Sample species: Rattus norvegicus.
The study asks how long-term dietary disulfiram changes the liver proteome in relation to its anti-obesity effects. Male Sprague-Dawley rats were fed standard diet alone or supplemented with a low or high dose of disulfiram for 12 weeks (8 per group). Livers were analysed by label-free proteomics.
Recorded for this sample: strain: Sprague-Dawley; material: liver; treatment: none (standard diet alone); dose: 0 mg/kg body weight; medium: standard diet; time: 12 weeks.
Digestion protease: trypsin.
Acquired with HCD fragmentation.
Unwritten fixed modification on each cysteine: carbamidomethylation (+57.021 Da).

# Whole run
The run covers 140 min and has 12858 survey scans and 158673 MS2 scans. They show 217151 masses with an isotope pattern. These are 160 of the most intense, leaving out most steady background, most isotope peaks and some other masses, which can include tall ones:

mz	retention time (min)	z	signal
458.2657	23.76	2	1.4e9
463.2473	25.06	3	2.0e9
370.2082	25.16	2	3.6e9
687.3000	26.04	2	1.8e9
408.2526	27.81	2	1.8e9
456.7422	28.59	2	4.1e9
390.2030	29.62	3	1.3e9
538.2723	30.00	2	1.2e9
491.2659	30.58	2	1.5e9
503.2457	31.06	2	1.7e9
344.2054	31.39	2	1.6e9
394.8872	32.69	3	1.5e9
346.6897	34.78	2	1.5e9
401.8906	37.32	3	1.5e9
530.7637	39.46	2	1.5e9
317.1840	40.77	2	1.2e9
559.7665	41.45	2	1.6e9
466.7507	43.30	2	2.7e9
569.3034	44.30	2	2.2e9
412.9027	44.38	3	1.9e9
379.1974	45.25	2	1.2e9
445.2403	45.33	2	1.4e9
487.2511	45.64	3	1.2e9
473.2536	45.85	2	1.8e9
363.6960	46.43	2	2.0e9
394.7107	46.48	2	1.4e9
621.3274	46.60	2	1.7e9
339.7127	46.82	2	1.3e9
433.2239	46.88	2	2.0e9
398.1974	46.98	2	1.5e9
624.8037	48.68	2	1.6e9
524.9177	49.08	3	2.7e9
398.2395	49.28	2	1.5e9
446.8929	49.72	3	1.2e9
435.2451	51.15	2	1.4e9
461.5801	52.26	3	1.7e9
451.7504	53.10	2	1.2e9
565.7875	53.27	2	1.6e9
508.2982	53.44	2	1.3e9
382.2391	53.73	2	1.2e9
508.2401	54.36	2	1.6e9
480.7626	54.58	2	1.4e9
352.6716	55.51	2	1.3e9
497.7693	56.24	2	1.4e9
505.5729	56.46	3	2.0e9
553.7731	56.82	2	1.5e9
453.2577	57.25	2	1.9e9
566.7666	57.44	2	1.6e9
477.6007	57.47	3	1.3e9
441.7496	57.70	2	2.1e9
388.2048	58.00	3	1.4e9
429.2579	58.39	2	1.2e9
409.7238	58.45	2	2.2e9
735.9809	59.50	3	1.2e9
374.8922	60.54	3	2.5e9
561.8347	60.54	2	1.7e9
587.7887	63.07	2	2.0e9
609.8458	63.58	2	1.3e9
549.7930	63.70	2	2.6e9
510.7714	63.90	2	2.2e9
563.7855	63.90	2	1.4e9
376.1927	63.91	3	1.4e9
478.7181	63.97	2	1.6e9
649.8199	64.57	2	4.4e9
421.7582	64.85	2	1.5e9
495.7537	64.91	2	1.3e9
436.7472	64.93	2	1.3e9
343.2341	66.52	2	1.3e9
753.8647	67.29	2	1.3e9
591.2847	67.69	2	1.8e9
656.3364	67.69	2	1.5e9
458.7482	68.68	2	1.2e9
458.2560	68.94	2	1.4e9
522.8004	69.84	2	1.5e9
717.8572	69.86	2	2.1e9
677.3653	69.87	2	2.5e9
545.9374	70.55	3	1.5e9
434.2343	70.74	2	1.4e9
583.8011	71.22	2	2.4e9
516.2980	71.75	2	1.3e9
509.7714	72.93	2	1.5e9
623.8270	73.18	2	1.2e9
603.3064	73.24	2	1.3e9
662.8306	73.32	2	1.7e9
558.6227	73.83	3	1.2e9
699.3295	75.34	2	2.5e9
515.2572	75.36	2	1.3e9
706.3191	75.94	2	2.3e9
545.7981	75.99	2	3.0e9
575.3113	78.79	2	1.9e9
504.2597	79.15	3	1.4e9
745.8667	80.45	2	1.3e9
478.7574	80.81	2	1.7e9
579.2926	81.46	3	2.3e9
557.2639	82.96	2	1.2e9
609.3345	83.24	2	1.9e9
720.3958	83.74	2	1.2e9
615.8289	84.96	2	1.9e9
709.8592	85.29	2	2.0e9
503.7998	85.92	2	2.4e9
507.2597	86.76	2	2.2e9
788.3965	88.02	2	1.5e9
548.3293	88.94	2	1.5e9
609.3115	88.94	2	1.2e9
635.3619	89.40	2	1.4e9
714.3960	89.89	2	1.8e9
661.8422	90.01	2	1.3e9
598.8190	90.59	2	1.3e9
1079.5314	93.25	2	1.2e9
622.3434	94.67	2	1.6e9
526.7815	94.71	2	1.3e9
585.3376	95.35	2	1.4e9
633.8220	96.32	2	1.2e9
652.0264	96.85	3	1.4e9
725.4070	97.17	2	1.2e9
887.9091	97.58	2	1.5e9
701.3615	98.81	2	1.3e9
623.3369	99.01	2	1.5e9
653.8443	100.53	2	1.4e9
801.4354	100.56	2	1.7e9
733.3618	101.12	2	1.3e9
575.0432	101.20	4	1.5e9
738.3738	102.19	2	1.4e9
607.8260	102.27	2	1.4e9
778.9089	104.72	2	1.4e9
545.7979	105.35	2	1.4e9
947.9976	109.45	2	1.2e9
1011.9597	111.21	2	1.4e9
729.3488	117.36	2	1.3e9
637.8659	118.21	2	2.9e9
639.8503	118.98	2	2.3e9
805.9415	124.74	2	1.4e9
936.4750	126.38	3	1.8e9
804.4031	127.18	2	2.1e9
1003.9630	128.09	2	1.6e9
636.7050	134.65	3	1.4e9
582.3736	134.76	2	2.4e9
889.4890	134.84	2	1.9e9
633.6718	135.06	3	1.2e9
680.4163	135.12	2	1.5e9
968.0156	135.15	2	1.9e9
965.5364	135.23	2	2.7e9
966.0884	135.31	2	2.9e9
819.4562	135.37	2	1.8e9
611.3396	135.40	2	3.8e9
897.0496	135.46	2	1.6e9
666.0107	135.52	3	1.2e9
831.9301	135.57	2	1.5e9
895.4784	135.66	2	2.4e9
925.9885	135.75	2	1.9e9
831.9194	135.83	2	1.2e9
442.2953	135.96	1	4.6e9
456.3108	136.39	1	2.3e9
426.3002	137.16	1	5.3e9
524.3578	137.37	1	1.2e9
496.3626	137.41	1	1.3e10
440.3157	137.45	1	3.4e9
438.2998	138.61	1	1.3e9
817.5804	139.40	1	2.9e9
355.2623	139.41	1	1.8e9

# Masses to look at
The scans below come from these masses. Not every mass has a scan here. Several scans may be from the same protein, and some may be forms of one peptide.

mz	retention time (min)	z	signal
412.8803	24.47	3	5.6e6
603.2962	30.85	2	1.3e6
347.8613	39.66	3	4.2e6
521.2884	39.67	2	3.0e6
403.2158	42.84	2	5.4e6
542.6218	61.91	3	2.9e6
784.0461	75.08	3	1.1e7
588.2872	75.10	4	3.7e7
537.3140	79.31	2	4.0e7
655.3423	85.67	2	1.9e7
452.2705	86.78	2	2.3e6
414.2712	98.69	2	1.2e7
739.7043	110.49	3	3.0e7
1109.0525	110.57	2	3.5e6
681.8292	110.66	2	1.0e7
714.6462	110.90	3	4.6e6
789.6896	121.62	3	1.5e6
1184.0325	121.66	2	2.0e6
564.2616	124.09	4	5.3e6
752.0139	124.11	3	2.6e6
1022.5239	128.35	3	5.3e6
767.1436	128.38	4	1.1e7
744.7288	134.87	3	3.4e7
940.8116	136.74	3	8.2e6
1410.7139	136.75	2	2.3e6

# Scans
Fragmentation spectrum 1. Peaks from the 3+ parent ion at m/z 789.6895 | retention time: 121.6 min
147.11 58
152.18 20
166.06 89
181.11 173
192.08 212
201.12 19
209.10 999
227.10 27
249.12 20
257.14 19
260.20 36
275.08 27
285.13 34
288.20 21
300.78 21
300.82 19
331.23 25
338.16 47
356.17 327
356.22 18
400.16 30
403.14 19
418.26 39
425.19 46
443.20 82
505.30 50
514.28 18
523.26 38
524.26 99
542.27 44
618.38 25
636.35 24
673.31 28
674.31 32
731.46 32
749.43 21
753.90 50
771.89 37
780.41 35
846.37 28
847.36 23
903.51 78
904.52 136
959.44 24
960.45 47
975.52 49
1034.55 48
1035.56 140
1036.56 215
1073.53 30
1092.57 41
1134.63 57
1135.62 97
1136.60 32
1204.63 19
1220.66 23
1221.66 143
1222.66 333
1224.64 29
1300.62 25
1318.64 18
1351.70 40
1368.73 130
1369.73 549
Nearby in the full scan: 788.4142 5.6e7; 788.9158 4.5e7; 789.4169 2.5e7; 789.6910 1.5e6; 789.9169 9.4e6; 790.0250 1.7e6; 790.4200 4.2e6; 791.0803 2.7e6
Peptide: CNQIANELCECPELLGSGFR (strong)
Labelled peaks: y9 = 975.52 | y5 = 523.26 | b2 = 275.08 | y6 = 636.35 | y7 = 749.43 | b3 = 403.14

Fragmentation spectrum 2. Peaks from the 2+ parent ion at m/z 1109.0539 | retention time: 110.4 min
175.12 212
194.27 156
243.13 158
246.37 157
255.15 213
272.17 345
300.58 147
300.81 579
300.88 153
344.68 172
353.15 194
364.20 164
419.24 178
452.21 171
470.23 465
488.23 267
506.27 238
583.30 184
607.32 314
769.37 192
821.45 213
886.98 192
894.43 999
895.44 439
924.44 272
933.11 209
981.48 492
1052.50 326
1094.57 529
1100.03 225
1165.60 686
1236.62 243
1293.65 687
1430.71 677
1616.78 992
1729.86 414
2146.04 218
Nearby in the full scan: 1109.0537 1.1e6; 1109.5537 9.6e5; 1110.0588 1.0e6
Peptide: EATSVLGEHQALCTITSFPR (very strong)
Labelled peaks: y14 = 1616.78 | y11 = 1293.65 | y10 = 1165.60 | y12 = 1430.71 | y9 = 1094.57 | y8 = 981.48 | b5-H2O = 470.23 | y15 = 1729.86 | y2 = 272.17 | b10 = 1052.50 | y5 = 607.32 | b9 = 924.44 | b5 = 488.23 | b12 = 1236.62 | y4 = 506.27 | p-H2O++ = 1100.03 | y2-NH3 = 255.15 | y7 = 821.45 | y1 = 175.12 | b8-H2O = 769.37 | y10++ = 583.30 | y3 = 419.24

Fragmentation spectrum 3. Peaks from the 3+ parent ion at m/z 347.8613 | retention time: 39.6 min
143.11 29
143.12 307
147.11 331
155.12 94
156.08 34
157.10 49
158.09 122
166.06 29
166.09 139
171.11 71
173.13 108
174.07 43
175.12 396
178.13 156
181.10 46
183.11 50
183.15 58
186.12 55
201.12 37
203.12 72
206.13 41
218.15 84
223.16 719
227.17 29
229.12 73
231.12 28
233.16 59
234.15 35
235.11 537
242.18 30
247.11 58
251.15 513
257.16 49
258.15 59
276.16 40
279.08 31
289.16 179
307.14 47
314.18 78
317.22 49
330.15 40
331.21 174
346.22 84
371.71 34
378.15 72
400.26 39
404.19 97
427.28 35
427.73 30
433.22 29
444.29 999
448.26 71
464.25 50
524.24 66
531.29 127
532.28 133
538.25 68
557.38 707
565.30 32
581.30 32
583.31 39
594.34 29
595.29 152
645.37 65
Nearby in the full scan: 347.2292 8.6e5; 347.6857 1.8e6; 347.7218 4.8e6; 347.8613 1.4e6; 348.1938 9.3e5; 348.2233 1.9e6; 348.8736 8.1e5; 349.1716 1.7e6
Peptide: GLEPLKN[Deamidated]NR (strong) or GLEPLKNN[Deamidated]R (very weak)
Labelled peaks, assuming the first: y1 = 175.12 | a2 = 143.12 | y2 = 289.16 | y4 = 532.28 | y1-NH3 = 158.09 | y3 = 404.19 | b2 = 171.11 | y5 = 645.37 | y6++ = 371.71

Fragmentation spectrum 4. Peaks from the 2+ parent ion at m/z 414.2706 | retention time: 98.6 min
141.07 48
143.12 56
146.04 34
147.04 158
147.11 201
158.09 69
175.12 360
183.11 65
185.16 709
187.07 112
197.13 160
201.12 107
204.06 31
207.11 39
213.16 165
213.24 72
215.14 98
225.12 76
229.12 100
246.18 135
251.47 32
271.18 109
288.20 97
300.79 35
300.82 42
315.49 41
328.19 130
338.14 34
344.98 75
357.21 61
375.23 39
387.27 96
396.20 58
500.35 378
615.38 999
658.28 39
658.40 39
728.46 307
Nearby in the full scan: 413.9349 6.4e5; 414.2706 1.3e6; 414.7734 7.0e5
Peptide: VLDLVLR (strong)
Labelled peaks: y5 = 615.38 | a2 = 185.16 | y4 = 500.35 | y1 = 175.12 | y6 = 728.46 | b2 = 213.16 | b3 = 328.19 | y2-NH3 = 271.18 | internal LD-CO = 201.12 | internal LD = 229.12 | y2 = 288.20 | y3 = 387.27 | y1-NH3 = 158.09

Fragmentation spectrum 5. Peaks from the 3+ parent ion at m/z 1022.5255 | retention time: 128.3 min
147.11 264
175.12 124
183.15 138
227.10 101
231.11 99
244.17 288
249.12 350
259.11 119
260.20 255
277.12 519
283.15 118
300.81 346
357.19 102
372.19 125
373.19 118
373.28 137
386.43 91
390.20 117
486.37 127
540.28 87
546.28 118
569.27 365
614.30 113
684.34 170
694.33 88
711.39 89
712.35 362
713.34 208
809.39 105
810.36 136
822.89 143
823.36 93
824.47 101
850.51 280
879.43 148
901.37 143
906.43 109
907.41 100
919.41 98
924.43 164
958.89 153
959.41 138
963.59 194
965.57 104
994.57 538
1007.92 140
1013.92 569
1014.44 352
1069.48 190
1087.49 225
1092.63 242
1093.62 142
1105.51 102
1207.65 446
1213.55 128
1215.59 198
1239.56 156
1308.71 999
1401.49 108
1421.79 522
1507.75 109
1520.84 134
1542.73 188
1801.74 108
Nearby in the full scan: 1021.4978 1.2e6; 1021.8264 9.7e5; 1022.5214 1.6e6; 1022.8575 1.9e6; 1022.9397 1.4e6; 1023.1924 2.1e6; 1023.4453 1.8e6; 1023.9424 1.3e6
Peptide: EFIANHPDYKQDSVITDEINYSLILK (very strong)
Labelled peaks: y11 = 1308.71 | y12 = 1421.79 | b2 = 277.12 | y10 = 1207.65 | b6 = 712.35 | a2 = 249.12 | y7 = 850.51 | y1 = 147.11 | y2 = 260.20 | y9 = 1092.63 | b9 = 1087.49 | b10 = 1215.59 | y8 = 963.59 | b9-H2O = 1069.48 | b8 = 924.43 | b15++ = 879.43 | b14++ = 822.89 | y3 = 373.28 | y13 = 1520.84 | y4 = 486.37 | b3-H2O = 372.19 | b2-H2O = 259.11 | b3 = 390.20 | b7 = 809.39 | b8-NH3 = 907.41 | y12++ = 711.39 | b6-H2O = 694.33

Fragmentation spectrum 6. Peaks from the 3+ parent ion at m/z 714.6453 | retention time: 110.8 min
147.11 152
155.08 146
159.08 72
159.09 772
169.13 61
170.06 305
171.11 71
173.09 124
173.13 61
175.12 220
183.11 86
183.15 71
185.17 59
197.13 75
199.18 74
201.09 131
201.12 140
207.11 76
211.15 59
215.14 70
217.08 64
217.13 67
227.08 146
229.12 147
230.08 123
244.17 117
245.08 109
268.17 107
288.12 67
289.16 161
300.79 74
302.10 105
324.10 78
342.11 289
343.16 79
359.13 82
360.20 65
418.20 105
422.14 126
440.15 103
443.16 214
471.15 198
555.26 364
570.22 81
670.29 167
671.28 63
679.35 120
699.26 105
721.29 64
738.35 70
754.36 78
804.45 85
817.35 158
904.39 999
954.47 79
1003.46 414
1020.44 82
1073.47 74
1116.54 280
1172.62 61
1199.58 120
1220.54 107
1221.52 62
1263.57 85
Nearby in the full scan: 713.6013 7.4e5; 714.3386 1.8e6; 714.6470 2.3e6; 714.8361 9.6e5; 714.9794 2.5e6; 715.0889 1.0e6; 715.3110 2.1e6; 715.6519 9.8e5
Peptide: WGDEVEYM[Oxidation]LVSFDHENR (very strong)
Labelled peaks: y7 = 904.39 | immonium W = 159.09 | y8 = 1003.46 | y4 = 555.26 | y9 = 1116.54 | y1 = 175.12 | y5 = 670.29 | y2 = 289.16 | y6 = 817.35 | internal EV = 229.12 | internal EV-CO = 201.12 | internal EYM[Oxidation]-H2O = 422.14 | y10-CH4SO = 1199.58 | internal DE = 245.08 | y3 = 418.20 | internal GDE = 302.10 | internal EYM[Oxidation] = 440.15 | y10 = 1263.57 | b3 = 359.13 | internal M[Oxidation]LV = 360.20 | internal DE-CO = 217.08

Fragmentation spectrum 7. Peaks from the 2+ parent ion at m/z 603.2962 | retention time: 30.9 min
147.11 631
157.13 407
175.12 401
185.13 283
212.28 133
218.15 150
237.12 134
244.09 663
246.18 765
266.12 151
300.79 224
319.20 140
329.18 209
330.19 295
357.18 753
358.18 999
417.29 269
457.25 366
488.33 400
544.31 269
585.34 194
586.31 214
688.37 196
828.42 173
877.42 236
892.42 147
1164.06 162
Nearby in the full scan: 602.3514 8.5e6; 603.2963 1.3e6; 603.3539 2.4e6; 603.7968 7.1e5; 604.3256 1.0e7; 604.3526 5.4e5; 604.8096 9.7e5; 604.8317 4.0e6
Peptide: ALEGM[Oxidation]GSPQTAK (very strong)
Labelled peaks: y1 = 147.11 | a2 = 157.13 | b2 = 185.13 | y5 = 544.31 | y7 = 688.37 | y9-CH4SO = 828.42 | y2 = 218.15 | y9 = 892.42 | y3 = 319.20

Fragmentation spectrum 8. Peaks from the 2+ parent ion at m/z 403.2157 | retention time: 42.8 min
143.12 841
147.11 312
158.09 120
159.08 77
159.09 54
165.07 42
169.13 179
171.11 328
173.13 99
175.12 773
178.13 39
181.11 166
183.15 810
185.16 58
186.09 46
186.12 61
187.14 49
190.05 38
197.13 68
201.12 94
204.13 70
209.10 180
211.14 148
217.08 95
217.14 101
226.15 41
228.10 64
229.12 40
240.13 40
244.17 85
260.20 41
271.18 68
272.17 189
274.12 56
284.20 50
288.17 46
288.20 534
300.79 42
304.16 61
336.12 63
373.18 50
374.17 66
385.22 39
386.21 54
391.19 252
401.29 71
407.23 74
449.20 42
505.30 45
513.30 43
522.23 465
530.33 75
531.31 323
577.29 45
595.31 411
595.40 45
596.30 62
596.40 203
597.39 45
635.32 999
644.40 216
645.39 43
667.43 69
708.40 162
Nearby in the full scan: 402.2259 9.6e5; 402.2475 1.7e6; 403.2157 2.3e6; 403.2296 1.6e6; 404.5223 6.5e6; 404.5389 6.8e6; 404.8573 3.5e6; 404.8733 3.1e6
Peptide: AVLMSER (very strong)
Labelled peaks: y5 = 635.32 | a2 = 143.12 | y1 = 175.12 | y4 = 522.23 | b2 = 171.11 | y3 = 391.19 | y1-NH3 = 158.09 | y3-NH3 = 374.17 | y2 = 304.16 | b3 = 284.20 | y3-H2O = 373.18

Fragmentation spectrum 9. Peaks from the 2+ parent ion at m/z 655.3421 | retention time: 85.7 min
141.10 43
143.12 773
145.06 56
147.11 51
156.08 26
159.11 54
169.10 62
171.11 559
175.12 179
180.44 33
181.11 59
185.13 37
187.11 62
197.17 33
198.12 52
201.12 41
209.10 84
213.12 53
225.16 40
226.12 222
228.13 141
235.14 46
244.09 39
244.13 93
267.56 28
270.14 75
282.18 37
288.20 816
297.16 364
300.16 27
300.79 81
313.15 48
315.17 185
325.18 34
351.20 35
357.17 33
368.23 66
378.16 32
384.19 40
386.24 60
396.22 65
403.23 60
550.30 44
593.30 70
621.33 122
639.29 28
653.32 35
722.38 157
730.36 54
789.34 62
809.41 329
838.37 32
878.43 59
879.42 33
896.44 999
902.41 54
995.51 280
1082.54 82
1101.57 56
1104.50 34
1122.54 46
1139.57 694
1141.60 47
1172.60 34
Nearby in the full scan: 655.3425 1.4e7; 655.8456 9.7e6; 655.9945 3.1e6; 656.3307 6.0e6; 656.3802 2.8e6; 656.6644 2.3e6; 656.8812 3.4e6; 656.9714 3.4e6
Peptide: AVGSVSSTAFDIR (very strong)
Labelled peaks: y8 = 896.44 | y2 = 288.20 | a2 = 143.12 | y11 = 1139.57 | b2 = 171.11 | b4-H2O = 297.16 | y7 = 809.41 | y9 = 995.51 | internal VGS-H2O = 226.12 | b4 = 315.17 | y1 = 175.12 | y6 = 722.38 | b3 = 228.13 | y5 = 621.33 | internal VGS = 244.13 | y10 = 1082.54 | b5-H2O = 396.22 | internal SV-H2O = 169.10 | internal SV = 187.11 | y3 = 403.23 | y8-H2O = 878.43 | internal GS = 145.06 | internal SV-CO = 159.11 | y11-NH3 = 1122.54 | y4 = 550.30 | y8-NH3 = 879.42

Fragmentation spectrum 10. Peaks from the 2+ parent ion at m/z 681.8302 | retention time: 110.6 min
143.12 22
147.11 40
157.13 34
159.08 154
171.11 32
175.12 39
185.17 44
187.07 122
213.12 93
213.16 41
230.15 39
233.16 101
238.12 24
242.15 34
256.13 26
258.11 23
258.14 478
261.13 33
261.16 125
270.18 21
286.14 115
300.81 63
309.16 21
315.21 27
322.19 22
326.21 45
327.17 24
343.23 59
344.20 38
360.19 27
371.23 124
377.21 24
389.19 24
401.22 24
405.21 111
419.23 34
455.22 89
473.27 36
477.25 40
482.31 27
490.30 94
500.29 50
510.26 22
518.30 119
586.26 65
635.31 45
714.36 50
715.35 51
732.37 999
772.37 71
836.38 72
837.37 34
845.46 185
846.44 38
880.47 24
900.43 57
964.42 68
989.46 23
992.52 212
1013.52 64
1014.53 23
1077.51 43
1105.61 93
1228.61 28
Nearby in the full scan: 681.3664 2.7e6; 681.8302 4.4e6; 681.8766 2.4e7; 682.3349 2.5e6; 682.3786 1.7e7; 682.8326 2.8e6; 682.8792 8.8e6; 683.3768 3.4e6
Peptide: DAVLQGM[Oxidation]FYFR (very strong)
Labelled peaks: a3 = 258.14 | a2 = 159.08 | b2 = 187.07 | b3 = 286.14 | y6 = 836.38 | y7 = 964.42 | y8-CH4SO = 1013.52 | y7-CH4SO = 900.43 | y8 = 1077.51 | y1 = 175.12 | y2 = 322.19 | b5-NH3 = 510.26
Another precursor seems to contribute: TGVIFIPGTAQMK (2+), giving y1 = 147.11 | b4 = 371.23 | y4 = 477.25 | b5 = 518.30 | y6 = 635.31 | y7 = 732.37 | y8 = 845.46 | y9 = 992.52 | y10 = 1105.61

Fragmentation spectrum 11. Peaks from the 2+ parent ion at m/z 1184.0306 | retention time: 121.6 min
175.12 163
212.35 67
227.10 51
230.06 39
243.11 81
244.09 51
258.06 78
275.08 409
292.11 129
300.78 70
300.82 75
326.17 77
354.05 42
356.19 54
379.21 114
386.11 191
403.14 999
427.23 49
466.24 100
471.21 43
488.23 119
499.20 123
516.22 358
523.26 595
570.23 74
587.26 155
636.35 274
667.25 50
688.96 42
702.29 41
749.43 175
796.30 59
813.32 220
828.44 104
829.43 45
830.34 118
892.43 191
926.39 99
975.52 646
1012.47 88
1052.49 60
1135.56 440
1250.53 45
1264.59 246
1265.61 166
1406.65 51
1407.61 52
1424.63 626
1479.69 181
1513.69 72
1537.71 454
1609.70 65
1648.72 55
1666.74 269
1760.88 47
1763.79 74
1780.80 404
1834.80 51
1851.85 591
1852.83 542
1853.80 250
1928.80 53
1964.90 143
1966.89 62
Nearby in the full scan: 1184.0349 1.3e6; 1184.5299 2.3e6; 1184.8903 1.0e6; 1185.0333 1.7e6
Same neutral mass as scan 1, in a different charge state and at about the same time. Shared peaks include scan 1's b2, b3, y5, y6, y7 and y9.
Peptide: CNQIANELCECPELLGSGFR (very strong)
Labelled peaks: b3 = 403.14 | y9 = 975.52 | y12 = 1424.63 | y5 = 523.26 | y16 = 1851.85 | y13 = 1537.71 | y10 = 1135.56 | b2 = 275.08 | y15 = 1780.80 | b4 = 516.22 | y6 = 636.35 | y14 = 1666.74 | y11 = 1264.59 | b7-NH3 = 813.32 | b3-NH3 = 386.11 | y7 = 749.43 | y1 = 175.12 | b5 = 587.26 | y17 = 1964.90 | b4-NH3 = 499.20 | a4 = 488.23 | b7 = 830.34 | y3 = 379.21 | y4 = 466.24 | internal NQ = 243.11 | b2-NH3 = 258.06 | y15-NH3 = 1763.79 | b5-NH3 = 570.23 | internal NQI = 356.19 | y12-NH3 = 1407.61 | internal PE = 227.10 | internal NE = 244.09 | y16-NH3 = 1834.80 | internal NQIA = 427.23

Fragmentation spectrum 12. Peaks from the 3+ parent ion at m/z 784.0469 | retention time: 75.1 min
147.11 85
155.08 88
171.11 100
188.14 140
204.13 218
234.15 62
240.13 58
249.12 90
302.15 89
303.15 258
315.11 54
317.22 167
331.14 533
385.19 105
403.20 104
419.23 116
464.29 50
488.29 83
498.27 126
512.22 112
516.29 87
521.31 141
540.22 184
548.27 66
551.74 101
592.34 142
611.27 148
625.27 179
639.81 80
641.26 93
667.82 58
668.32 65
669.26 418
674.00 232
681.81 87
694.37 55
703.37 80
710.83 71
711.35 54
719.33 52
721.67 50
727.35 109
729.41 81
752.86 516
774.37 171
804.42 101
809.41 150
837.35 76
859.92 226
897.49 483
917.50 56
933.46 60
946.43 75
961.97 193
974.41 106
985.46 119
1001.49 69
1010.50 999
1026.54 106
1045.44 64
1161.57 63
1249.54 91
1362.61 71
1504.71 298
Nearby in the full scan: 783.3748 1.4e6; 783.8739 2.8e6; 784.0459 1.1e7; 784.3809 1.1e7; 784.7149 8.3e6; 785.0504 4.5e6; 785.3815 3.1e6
Peptide: LGCPGFTLPEHRPNPEEGGASK (very strong)
Labelled peaks: y19++ = 1010.50 | b3 = 331.14 | y14++ = 752.86 | y14 = 1504.71 | a3 = 303.15 | y19+++ = 674.00 | y16++ = 859.92 | y18++ = 961.97 | y8 = 774.37 | y15++ = 809.41 | y10 = 985.46 | y5 = 419.23 | y20+++ = 727.35 | internal PGFT = 403.20 | b2 = 171.11 | internal FT = 249.12 | internal PGF = 302.15 | internal PG = 155.08 | internal PGFTL = 516.29 | y1 = 147.11 | y12++ = 639.81 | y19-H2O++ = 1001.49 | y6 = 548.27 | y2 = 234.15 | y17++ = 933.46 | internal GCP = 315.11
Another precursor seems to contribute: EFEEDLTGIDDRK (2+), giving y6 = 703.37 | y7 = 804.42 | y8 = 917.50 | y10 = 1161.57

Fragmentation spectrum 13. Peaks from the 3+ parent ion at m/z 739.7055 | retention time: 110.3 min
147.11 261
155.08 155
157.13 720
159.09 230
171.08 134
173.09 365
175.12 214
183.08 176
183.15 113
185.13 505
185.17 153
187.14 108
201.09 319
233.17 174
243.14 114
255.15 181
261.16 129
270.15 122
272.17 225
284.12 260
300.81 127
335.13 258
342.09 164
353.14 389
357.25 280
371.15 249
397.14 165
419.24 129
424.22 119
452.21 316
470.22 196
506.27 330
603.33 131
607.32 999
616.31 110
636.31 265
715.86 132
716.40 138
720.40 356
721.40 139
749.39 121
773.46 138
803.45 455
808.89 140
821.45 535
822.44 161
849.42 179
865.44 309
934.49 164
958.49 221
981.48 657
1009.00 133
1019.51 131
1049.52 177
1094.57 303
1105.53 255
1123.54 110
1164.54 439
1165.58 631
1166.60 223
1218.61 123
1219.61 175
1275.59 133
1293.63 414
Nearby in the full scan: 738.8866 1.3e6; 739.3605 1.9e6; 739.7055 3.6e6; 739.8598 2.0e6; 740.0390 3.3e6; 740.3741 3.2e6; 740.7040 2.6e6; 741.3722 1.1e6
Same neutral mass as scan 2, in a different charge state and at about the same time. Shared peaks include that scan's y1, y2, y3, y4, y5, y7, y8 and y9.
Peptide: EATSVLGEHQALCTITSFPR (very strong)
Labelled peaks: y5 = 607.32 | internal AL-CO = 157.13 | y8 = 981.48 | y7 = 821.45 | internal AL = 185.13 | a2 = 173.09 | y6 = 720.40 | y4 = 506.27 | b2 = 201.09 | y15++ = 865.44 | y9 = 1094.57 | b3-H2O = 284.12 | b11-H2O = 1105.53 | b4-H2O = 371.15 | y2 = 272.17 | y17++ = 958.49 | y1 = 175.12 | b5-H2O = 470.22 | y2-NH3 = 255.15 | b2-H2O = 183.08 | b12-H2O M+1 = 1219.61 | y14++ = 808.89 | y18++ = 1009.00 | y12++ = 715.86 | y3 = 419.24 | b12-H2O = 1218.61 | b11 = 1123.54

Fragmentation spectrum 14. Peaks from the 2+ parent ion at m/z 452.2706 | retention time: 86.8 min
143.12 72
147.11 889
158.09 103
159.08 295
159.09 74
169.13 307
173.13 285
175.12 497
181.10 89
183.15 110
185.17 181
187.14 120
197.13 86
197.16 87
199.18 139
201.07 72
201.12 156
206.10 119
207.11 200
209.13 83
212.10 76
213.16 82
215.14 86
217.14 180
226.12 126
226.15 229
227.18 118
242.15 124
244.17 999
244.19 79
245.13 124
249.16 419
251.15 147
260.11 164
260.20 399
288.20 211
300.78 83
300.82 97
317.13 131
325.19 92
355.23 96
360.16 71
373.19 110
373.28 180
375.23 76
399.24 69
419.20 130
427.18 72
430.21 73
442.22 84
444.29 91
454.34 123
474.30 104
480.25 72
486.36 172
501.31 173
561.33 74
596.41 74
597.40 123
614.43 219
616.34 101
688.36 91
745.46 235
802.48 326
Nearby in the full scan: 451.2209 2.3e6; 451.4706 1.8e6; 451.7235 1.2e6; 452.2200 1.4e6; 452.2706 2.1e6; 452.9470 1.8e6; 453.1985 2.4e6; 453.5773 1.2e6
Peptide: TGMQILLK (very strong)
Labelled peaks: y1 = 147.11 | y2 = 260.20 | y7 = 802.48 | b2 = 159.08 | y6 = 745.46 | y5 = 614.43 | y3 = 373.28 | y4 = 486.36 | internal GMQ = 317.13 | y5-NH3 = 597.40 | internal MQI = 373.19 | internal QIL = 355.23 | internal GMQI = 430.21
Another precursor seems to contribute: KVLIIGGGDGGVLR (3+), giving y1 = 175.12 | y2 = 288.20 | y4 = 444.29 | b4 = 454.34 | y5 = 501.31 | y6 = 616.34

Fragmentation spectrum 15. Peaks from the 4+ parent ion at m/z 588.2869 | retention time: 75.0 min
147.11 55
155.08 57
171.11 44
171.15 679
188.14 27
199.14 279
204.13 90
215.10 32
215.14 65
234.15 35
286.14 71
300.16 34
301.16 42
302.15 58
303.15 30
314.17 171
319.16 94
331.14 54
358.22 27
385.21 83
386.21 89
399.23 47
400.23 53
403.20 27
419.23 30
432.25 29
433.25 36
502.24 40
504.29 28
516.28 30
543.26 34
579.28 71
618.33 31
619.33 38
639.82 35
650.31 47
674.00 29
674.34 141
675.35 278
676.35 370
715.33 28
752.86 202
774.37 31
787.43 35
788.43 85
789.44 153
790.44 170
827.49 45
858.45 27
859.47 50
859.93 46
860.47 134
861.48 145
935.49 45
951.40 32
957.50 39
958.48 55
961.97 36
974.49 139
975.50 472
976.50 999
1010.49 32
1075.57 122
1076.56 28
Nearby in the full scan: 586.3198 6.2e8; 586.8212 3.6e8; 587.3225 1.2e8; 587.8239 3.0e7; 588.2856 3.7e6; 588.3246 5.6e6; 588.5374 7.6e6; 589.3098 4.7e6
The same neutral mass as scan 12, at another charge and at about the same time. Recurring here: that scan's y5, y8, y12++, y14++, y16++, y18++, y19++ and y19+++.
Peptide: LGCPGFTLPEHRPNPEEGGASK (strong)
Labelled peaks: y14++ = 752.86 | b12-H2O++ = 674.34 | y1 = 147.11 | b3 = 331.14 | y16++ = 859.93 | b2 = 171.11 | y14+++ = 502.24 | y18++ = 961.97 | y2 = 234.15 | y12++ = 639.82 | y19++ = 1010.49 | y8 = 774.37 | a3 = 303.15 | y5 = 419.23 | y19+++ = 674.00 | b7-H2O = 715.33

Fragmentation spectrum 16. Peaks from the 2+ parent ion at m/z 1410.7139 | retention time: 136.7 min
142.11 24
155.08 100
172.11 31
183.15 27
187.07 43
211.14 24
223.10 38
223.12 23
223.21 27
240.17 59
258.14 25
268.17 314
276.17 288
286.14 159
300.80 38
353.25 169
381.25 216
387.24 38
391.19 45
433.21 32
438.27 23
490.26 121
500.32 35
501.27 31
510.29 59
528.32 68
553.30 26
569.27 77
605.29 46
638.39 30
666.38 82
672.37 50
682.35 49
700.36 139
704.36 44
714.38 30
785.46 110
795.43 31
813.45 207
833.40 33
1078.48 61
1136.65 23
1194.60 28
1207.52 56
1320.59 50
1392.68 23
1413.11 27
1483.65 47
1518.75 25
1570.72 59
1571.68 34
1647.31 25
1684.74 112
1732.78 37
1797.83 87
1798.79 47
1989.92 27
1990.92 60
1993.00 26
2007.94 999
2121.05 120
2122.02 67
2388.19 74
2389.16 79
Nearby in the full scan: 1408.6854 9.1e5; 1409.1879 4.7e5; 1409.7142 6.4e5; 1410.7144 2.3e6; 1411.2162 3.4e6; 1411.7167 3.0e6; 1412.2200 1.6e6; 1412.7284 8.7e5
Peptide: EGVFPGLIPILNSYLENMEVDVDTR (very strong)
Labelled peaks: y17 = 2007.94 | internal PGL = 268.17 | y2 = 276.17 | internal PGLI = 381.25 | b8 = 813.45 | b3 = 286.14 | b7 = 700.36 | y4 = 490.26 | y18 = 2121.05 | y14 = 1684.74 | a8 = 785.46 | internal PG = 155.08 | y15 = 1797.83 | b6-H2O = 569.27 | y21 = 2388.19 | y9 = 1078.48 | y17-NH3 = 1990.92 | y13 = 1570.72 | y10 = 1207.52 | y11 = 1320.59 | a7 = 672.37 | b7-H2O = 682.35 | y12 = 1483.65 | y5 = 605.29 | y3 = 391.19 | y6 = 704.36 | b2 = 187.07 | y7 = 833.40 | b4 = 433.21 | b8-H2O = 795.43 | y21++ = 1194.60 | y17-H2O = 1989.92 | internal IP-CO = 183.15 | a3 = 258.14 | internal IP = 211.14 | b11 = 1136.65

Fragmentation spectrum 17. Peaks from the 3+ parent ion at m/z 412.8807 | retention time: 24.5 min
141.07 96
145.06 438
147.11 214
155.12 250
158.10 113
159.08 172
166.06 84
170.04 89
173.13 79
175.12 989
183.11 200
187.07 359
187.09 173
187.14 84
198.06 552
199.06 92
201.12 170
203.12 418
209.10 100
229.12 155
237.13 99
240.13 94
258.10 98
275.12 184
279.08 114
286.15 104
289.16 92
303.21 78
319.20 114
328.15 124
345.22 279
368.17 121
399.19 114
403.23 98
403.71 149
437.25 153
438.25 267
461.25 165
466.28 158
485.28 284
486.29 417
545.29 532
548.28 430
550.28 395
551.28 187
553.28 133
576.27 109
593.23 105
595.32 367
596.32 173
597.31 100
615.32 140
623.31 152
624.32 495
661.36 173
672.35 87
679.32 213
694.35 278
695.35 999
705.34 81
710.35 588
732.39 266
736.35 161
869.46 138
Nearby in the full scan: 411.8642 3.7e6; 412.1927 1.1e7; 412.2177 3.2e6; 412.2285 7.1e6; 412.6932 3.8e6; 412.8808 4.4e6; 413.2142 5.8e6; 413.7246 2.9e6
Peptide: MVHHALSSAQR (very strong)
Labelled peaks: y1 = 175.12 | y5 = 548.28 | a2 = 203.12 | y7 = 732.39 | y6 = 661.36 | y4 = 461.25 | y8 = 869.46 | b3 = 368.17 | b5 = 576.27 | y2-NH3 = 286.15

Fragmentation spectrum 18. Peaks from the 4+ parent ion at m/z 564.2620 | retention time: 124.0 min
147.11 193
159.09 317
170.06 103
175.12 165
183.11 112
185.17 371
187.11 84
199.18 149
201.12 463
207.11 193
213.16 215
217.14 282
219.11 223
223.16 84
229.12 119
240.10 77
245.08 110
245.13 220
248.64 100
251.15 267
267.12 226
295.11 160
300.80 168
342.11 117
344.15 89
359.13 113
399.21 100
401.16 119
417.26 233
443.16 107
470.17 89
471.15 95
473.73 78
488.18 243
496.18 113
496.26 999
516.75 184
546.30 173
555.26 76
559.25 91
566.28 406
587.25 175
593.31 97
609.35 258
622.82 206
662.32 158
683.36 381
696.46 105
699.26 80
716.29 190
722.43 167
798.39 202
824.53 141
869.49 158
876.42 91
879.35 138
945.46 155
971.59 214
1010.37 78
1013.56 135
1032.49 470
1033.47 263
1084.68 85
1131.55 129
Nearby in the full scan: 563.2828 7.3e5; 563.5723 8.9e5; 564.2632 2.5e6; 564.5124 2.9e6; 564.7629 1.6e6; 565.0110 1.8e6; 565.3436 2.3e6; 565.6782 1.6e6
Peptide: WGDEVEYMLVSFDHENRK (very strong)
Labelled peaks: y8 = 1032.49 | y9++ = 566.28 | y5 = 683.36 | immonium W = 159.09 | b4 = 488.18 | y3 = 417.26 | y10++ = 622.82 | y6 = 798.39 | y1 = 147.11 | b6 = 716.29 | y8++ = 516.75 | b5 = 587.25 | y4 = 546.30 | y7 = 945.46 | b7 = 879.35 | y9 = 1131.55 | internal GDEV = 401.16 | internal DHEN = 496.18 | b3 = 359.13 | a5 = 559.25 | internal DEV = 344.15 | b4-H2O = 470.17
Another precursor seems to contribute: KVLLLEQFLLPHSR (3+), giving y1 = 175.12 | y3 = 399.21 | y4 = 496.26 | y5 = 609.35 | y6 = 722.43 | b7 = 824.53 | b8 = 971.59 | b9 = 1084.68

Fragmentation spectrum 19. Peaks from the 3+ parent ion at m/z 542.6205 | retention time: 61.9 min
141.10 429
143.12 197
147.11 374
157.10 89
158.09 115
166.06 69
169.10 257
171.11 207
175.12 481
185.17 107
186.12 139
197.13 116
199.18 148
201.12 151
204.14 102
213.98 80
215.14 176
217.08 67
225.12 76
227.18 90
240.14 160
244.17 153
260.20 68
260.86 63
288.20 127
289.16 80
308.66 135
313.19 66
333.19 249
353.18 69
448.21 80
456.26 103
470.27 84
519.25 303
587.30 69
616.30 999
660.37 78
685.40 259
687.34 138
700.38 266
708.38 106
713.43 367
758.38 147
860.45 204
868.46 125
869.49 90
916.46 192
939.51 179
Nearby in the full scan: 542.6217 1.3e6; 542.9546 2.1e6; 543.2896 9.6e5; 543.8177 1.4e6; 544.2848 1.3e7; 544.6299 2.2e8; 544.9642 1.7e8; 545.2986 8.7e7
Peptide: IKTDELPAAAPADSAR (very strong)
Labelled peaks: y6 = 616.30 | y1 = 175.12 | y5 = 519.25 | b6 = 700.38 | y3 = 333.19 | b9 = 939.51 | internal PAA = 240.14 | y8 = 758.38 | y7 = 687.34 | y6++ = 308.66 | b8 = 868.46 | y1-NH3 = 158.09 | y4 = 448.21 | b5 = 587.30

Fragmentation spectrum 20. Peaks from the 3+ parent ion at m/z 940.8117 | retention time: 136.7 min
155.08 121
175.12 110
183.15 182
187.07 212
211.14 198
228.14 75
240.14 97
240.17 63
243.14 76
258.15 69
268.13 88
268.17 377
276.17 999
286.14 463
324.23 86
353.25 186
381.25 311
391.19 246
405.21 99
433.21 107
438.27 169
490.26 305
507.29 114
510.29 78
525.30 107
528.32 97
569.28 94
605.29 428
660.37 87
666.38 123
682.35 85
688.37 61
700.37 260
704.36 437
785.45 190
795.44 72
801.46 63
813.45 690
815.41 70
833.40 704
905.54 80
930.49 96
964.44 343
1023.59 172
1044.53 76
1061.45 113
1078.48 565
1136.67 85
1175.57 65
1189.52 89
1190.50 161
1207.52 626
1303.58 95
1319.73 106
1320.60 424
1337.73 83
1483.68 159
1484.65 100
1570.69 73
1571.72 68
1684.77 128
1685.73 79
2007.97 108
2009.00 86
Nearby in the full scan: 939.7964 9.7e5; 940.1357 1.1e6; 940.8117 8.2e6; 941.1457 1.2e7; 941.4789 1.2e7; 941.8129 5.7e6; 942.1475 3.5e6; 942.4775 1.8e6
Same neutral mass as scan 16, at another charge and at about the same time. Shared peaks include that scan's y6, y7, y9, y10, y11, y12, y13 and y17.
Peptide: EGVFPGLIPILNSYLENMEVDVDTR (very strong)
Labelled peaks: y2 = 276.17 | y7 = 833.40 | b8 = 813.45 | y10 = 1207.52 | y9 = 1078.48 | b3 = 286.14 | y6 = 704.36 | y5 = 605.29 | y11 = 1320.60 | internal PGL = 268.17 | y8 = 964.44 | internal PGLI = 381.25 | y4 = 490.26 | b7 = 700.37 | y3 = 391.19 | b2 = 187.07 | internal IP = 211.14 | internal IP-CO = 183.15 | b10 = 1023.59 | internal PILN = 438.27 | y10-NH3 = 1190.50 | y12 = 1483.68 | internal PG = 155.08 | y9-NH3 = 1061.45 | y1 = 175.12 | y17 = 2007.97 | b4 = 433.21 | internal PILNS = 525.30 | b13-H2O = 1319.73 | a4 = 405.21 | y11-NH3 = 1303.58 | y10-H2O = 1189.52 | b3-H2O = 268.13 | internal LIP = 324.23 | b7-H2O = 682.35 | b11 = 1136.67 | internal LE = 243.14 | internal LN = 228.14 | y13 = 1570.69 | b8-H2O = 795.44 | a3 = 258.15 | internal PILNSY = 688.37

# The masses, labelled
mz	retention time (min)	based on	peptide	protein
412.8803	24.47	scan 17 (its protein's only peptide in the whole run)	MVHHALSSAQR	Atl2 (rests on one peptide)
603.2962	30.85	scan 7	ALEGM[Oxidation]GSPQTAK	Cluh
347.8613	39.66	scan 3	GLEPLKN[Deamidated]NR (site uncertain)	Gclc
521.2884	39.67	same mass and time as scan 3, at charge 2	GLEPLKN[Deamidated]NR (site uncertain)	Gclc
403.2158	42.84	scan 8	AVLMSER	Cluh
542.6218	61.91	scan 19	IKTDELPAAAPADSAR	Cluh
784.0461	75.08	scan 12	LGCPGFTLPEHRPNPEEGGASK	Gclc
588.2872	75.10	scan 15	LGCPGFTLPEHRPNPEEGGASK	Gclc
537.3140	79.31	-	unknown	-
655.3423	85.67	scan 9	AVGSVSSTAFDIR	Cluh
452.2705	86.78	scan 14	TGMQILLK	Cluh
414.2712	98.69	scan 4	VLDLVLR	Cluh
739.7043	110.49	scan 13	EATSVLGEHQALCTITSFPR	Gclc
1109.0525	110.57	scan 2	EATSVLGEHQALCTITSFPR	Gclc
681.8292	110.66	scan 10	DAVLQGM[Oxidation]FYFR	Gclc
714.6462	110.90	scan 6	WGDEVEYM[Oxidation]LVSFDHENR	Gclc
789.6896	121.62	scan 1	CNQIANELCECPELLGSGFR	Gclc
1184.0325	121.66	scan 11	CNQIANELCECPELLGSGFR	Gclc
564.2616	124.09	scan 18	WGDEVEYMLVSFDHENRK	Gclc
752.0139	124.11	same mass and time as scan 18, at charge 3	WGDEVEYMLVSFDHENRK	Gclc
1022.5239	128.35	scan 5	EFIANHPDYKQDSVITDEINYSLILK	Gclc
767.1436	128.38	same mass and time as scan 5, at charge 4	EFIANHPDYKQDSVITDEINYSLILK	Gclc
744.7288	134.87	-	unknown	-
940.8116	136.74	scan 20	EGVFPGLIPILNSYLENMEVDVDTR	Gclc
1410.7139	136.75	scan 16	EGVFPGLIPILNSYLENMEVDVDTR	Gclc

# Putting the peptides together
- Scans 1, 2, 3, 5, 6, 10, 11, 12, 13, 15, 16, 18 and 20: 9 peptides of Glutamate--cysteine ligase catalytic subunit (Gclc, P19468). These scans cover residues 47-64, 130-171, 313-321, 477-487, 528-552 and 579-624 of its 637 residues.
- Scans 4, 7, 8, 9, 14 and 19: 6 peptides of Clustered mitochondria protein homolog (Cluh, A0A0U1RRV5). These scans cover residues 3-18, 744-756, 832-838, 977-984, 1086-1092 and 1329-1340 of its 1349 residues.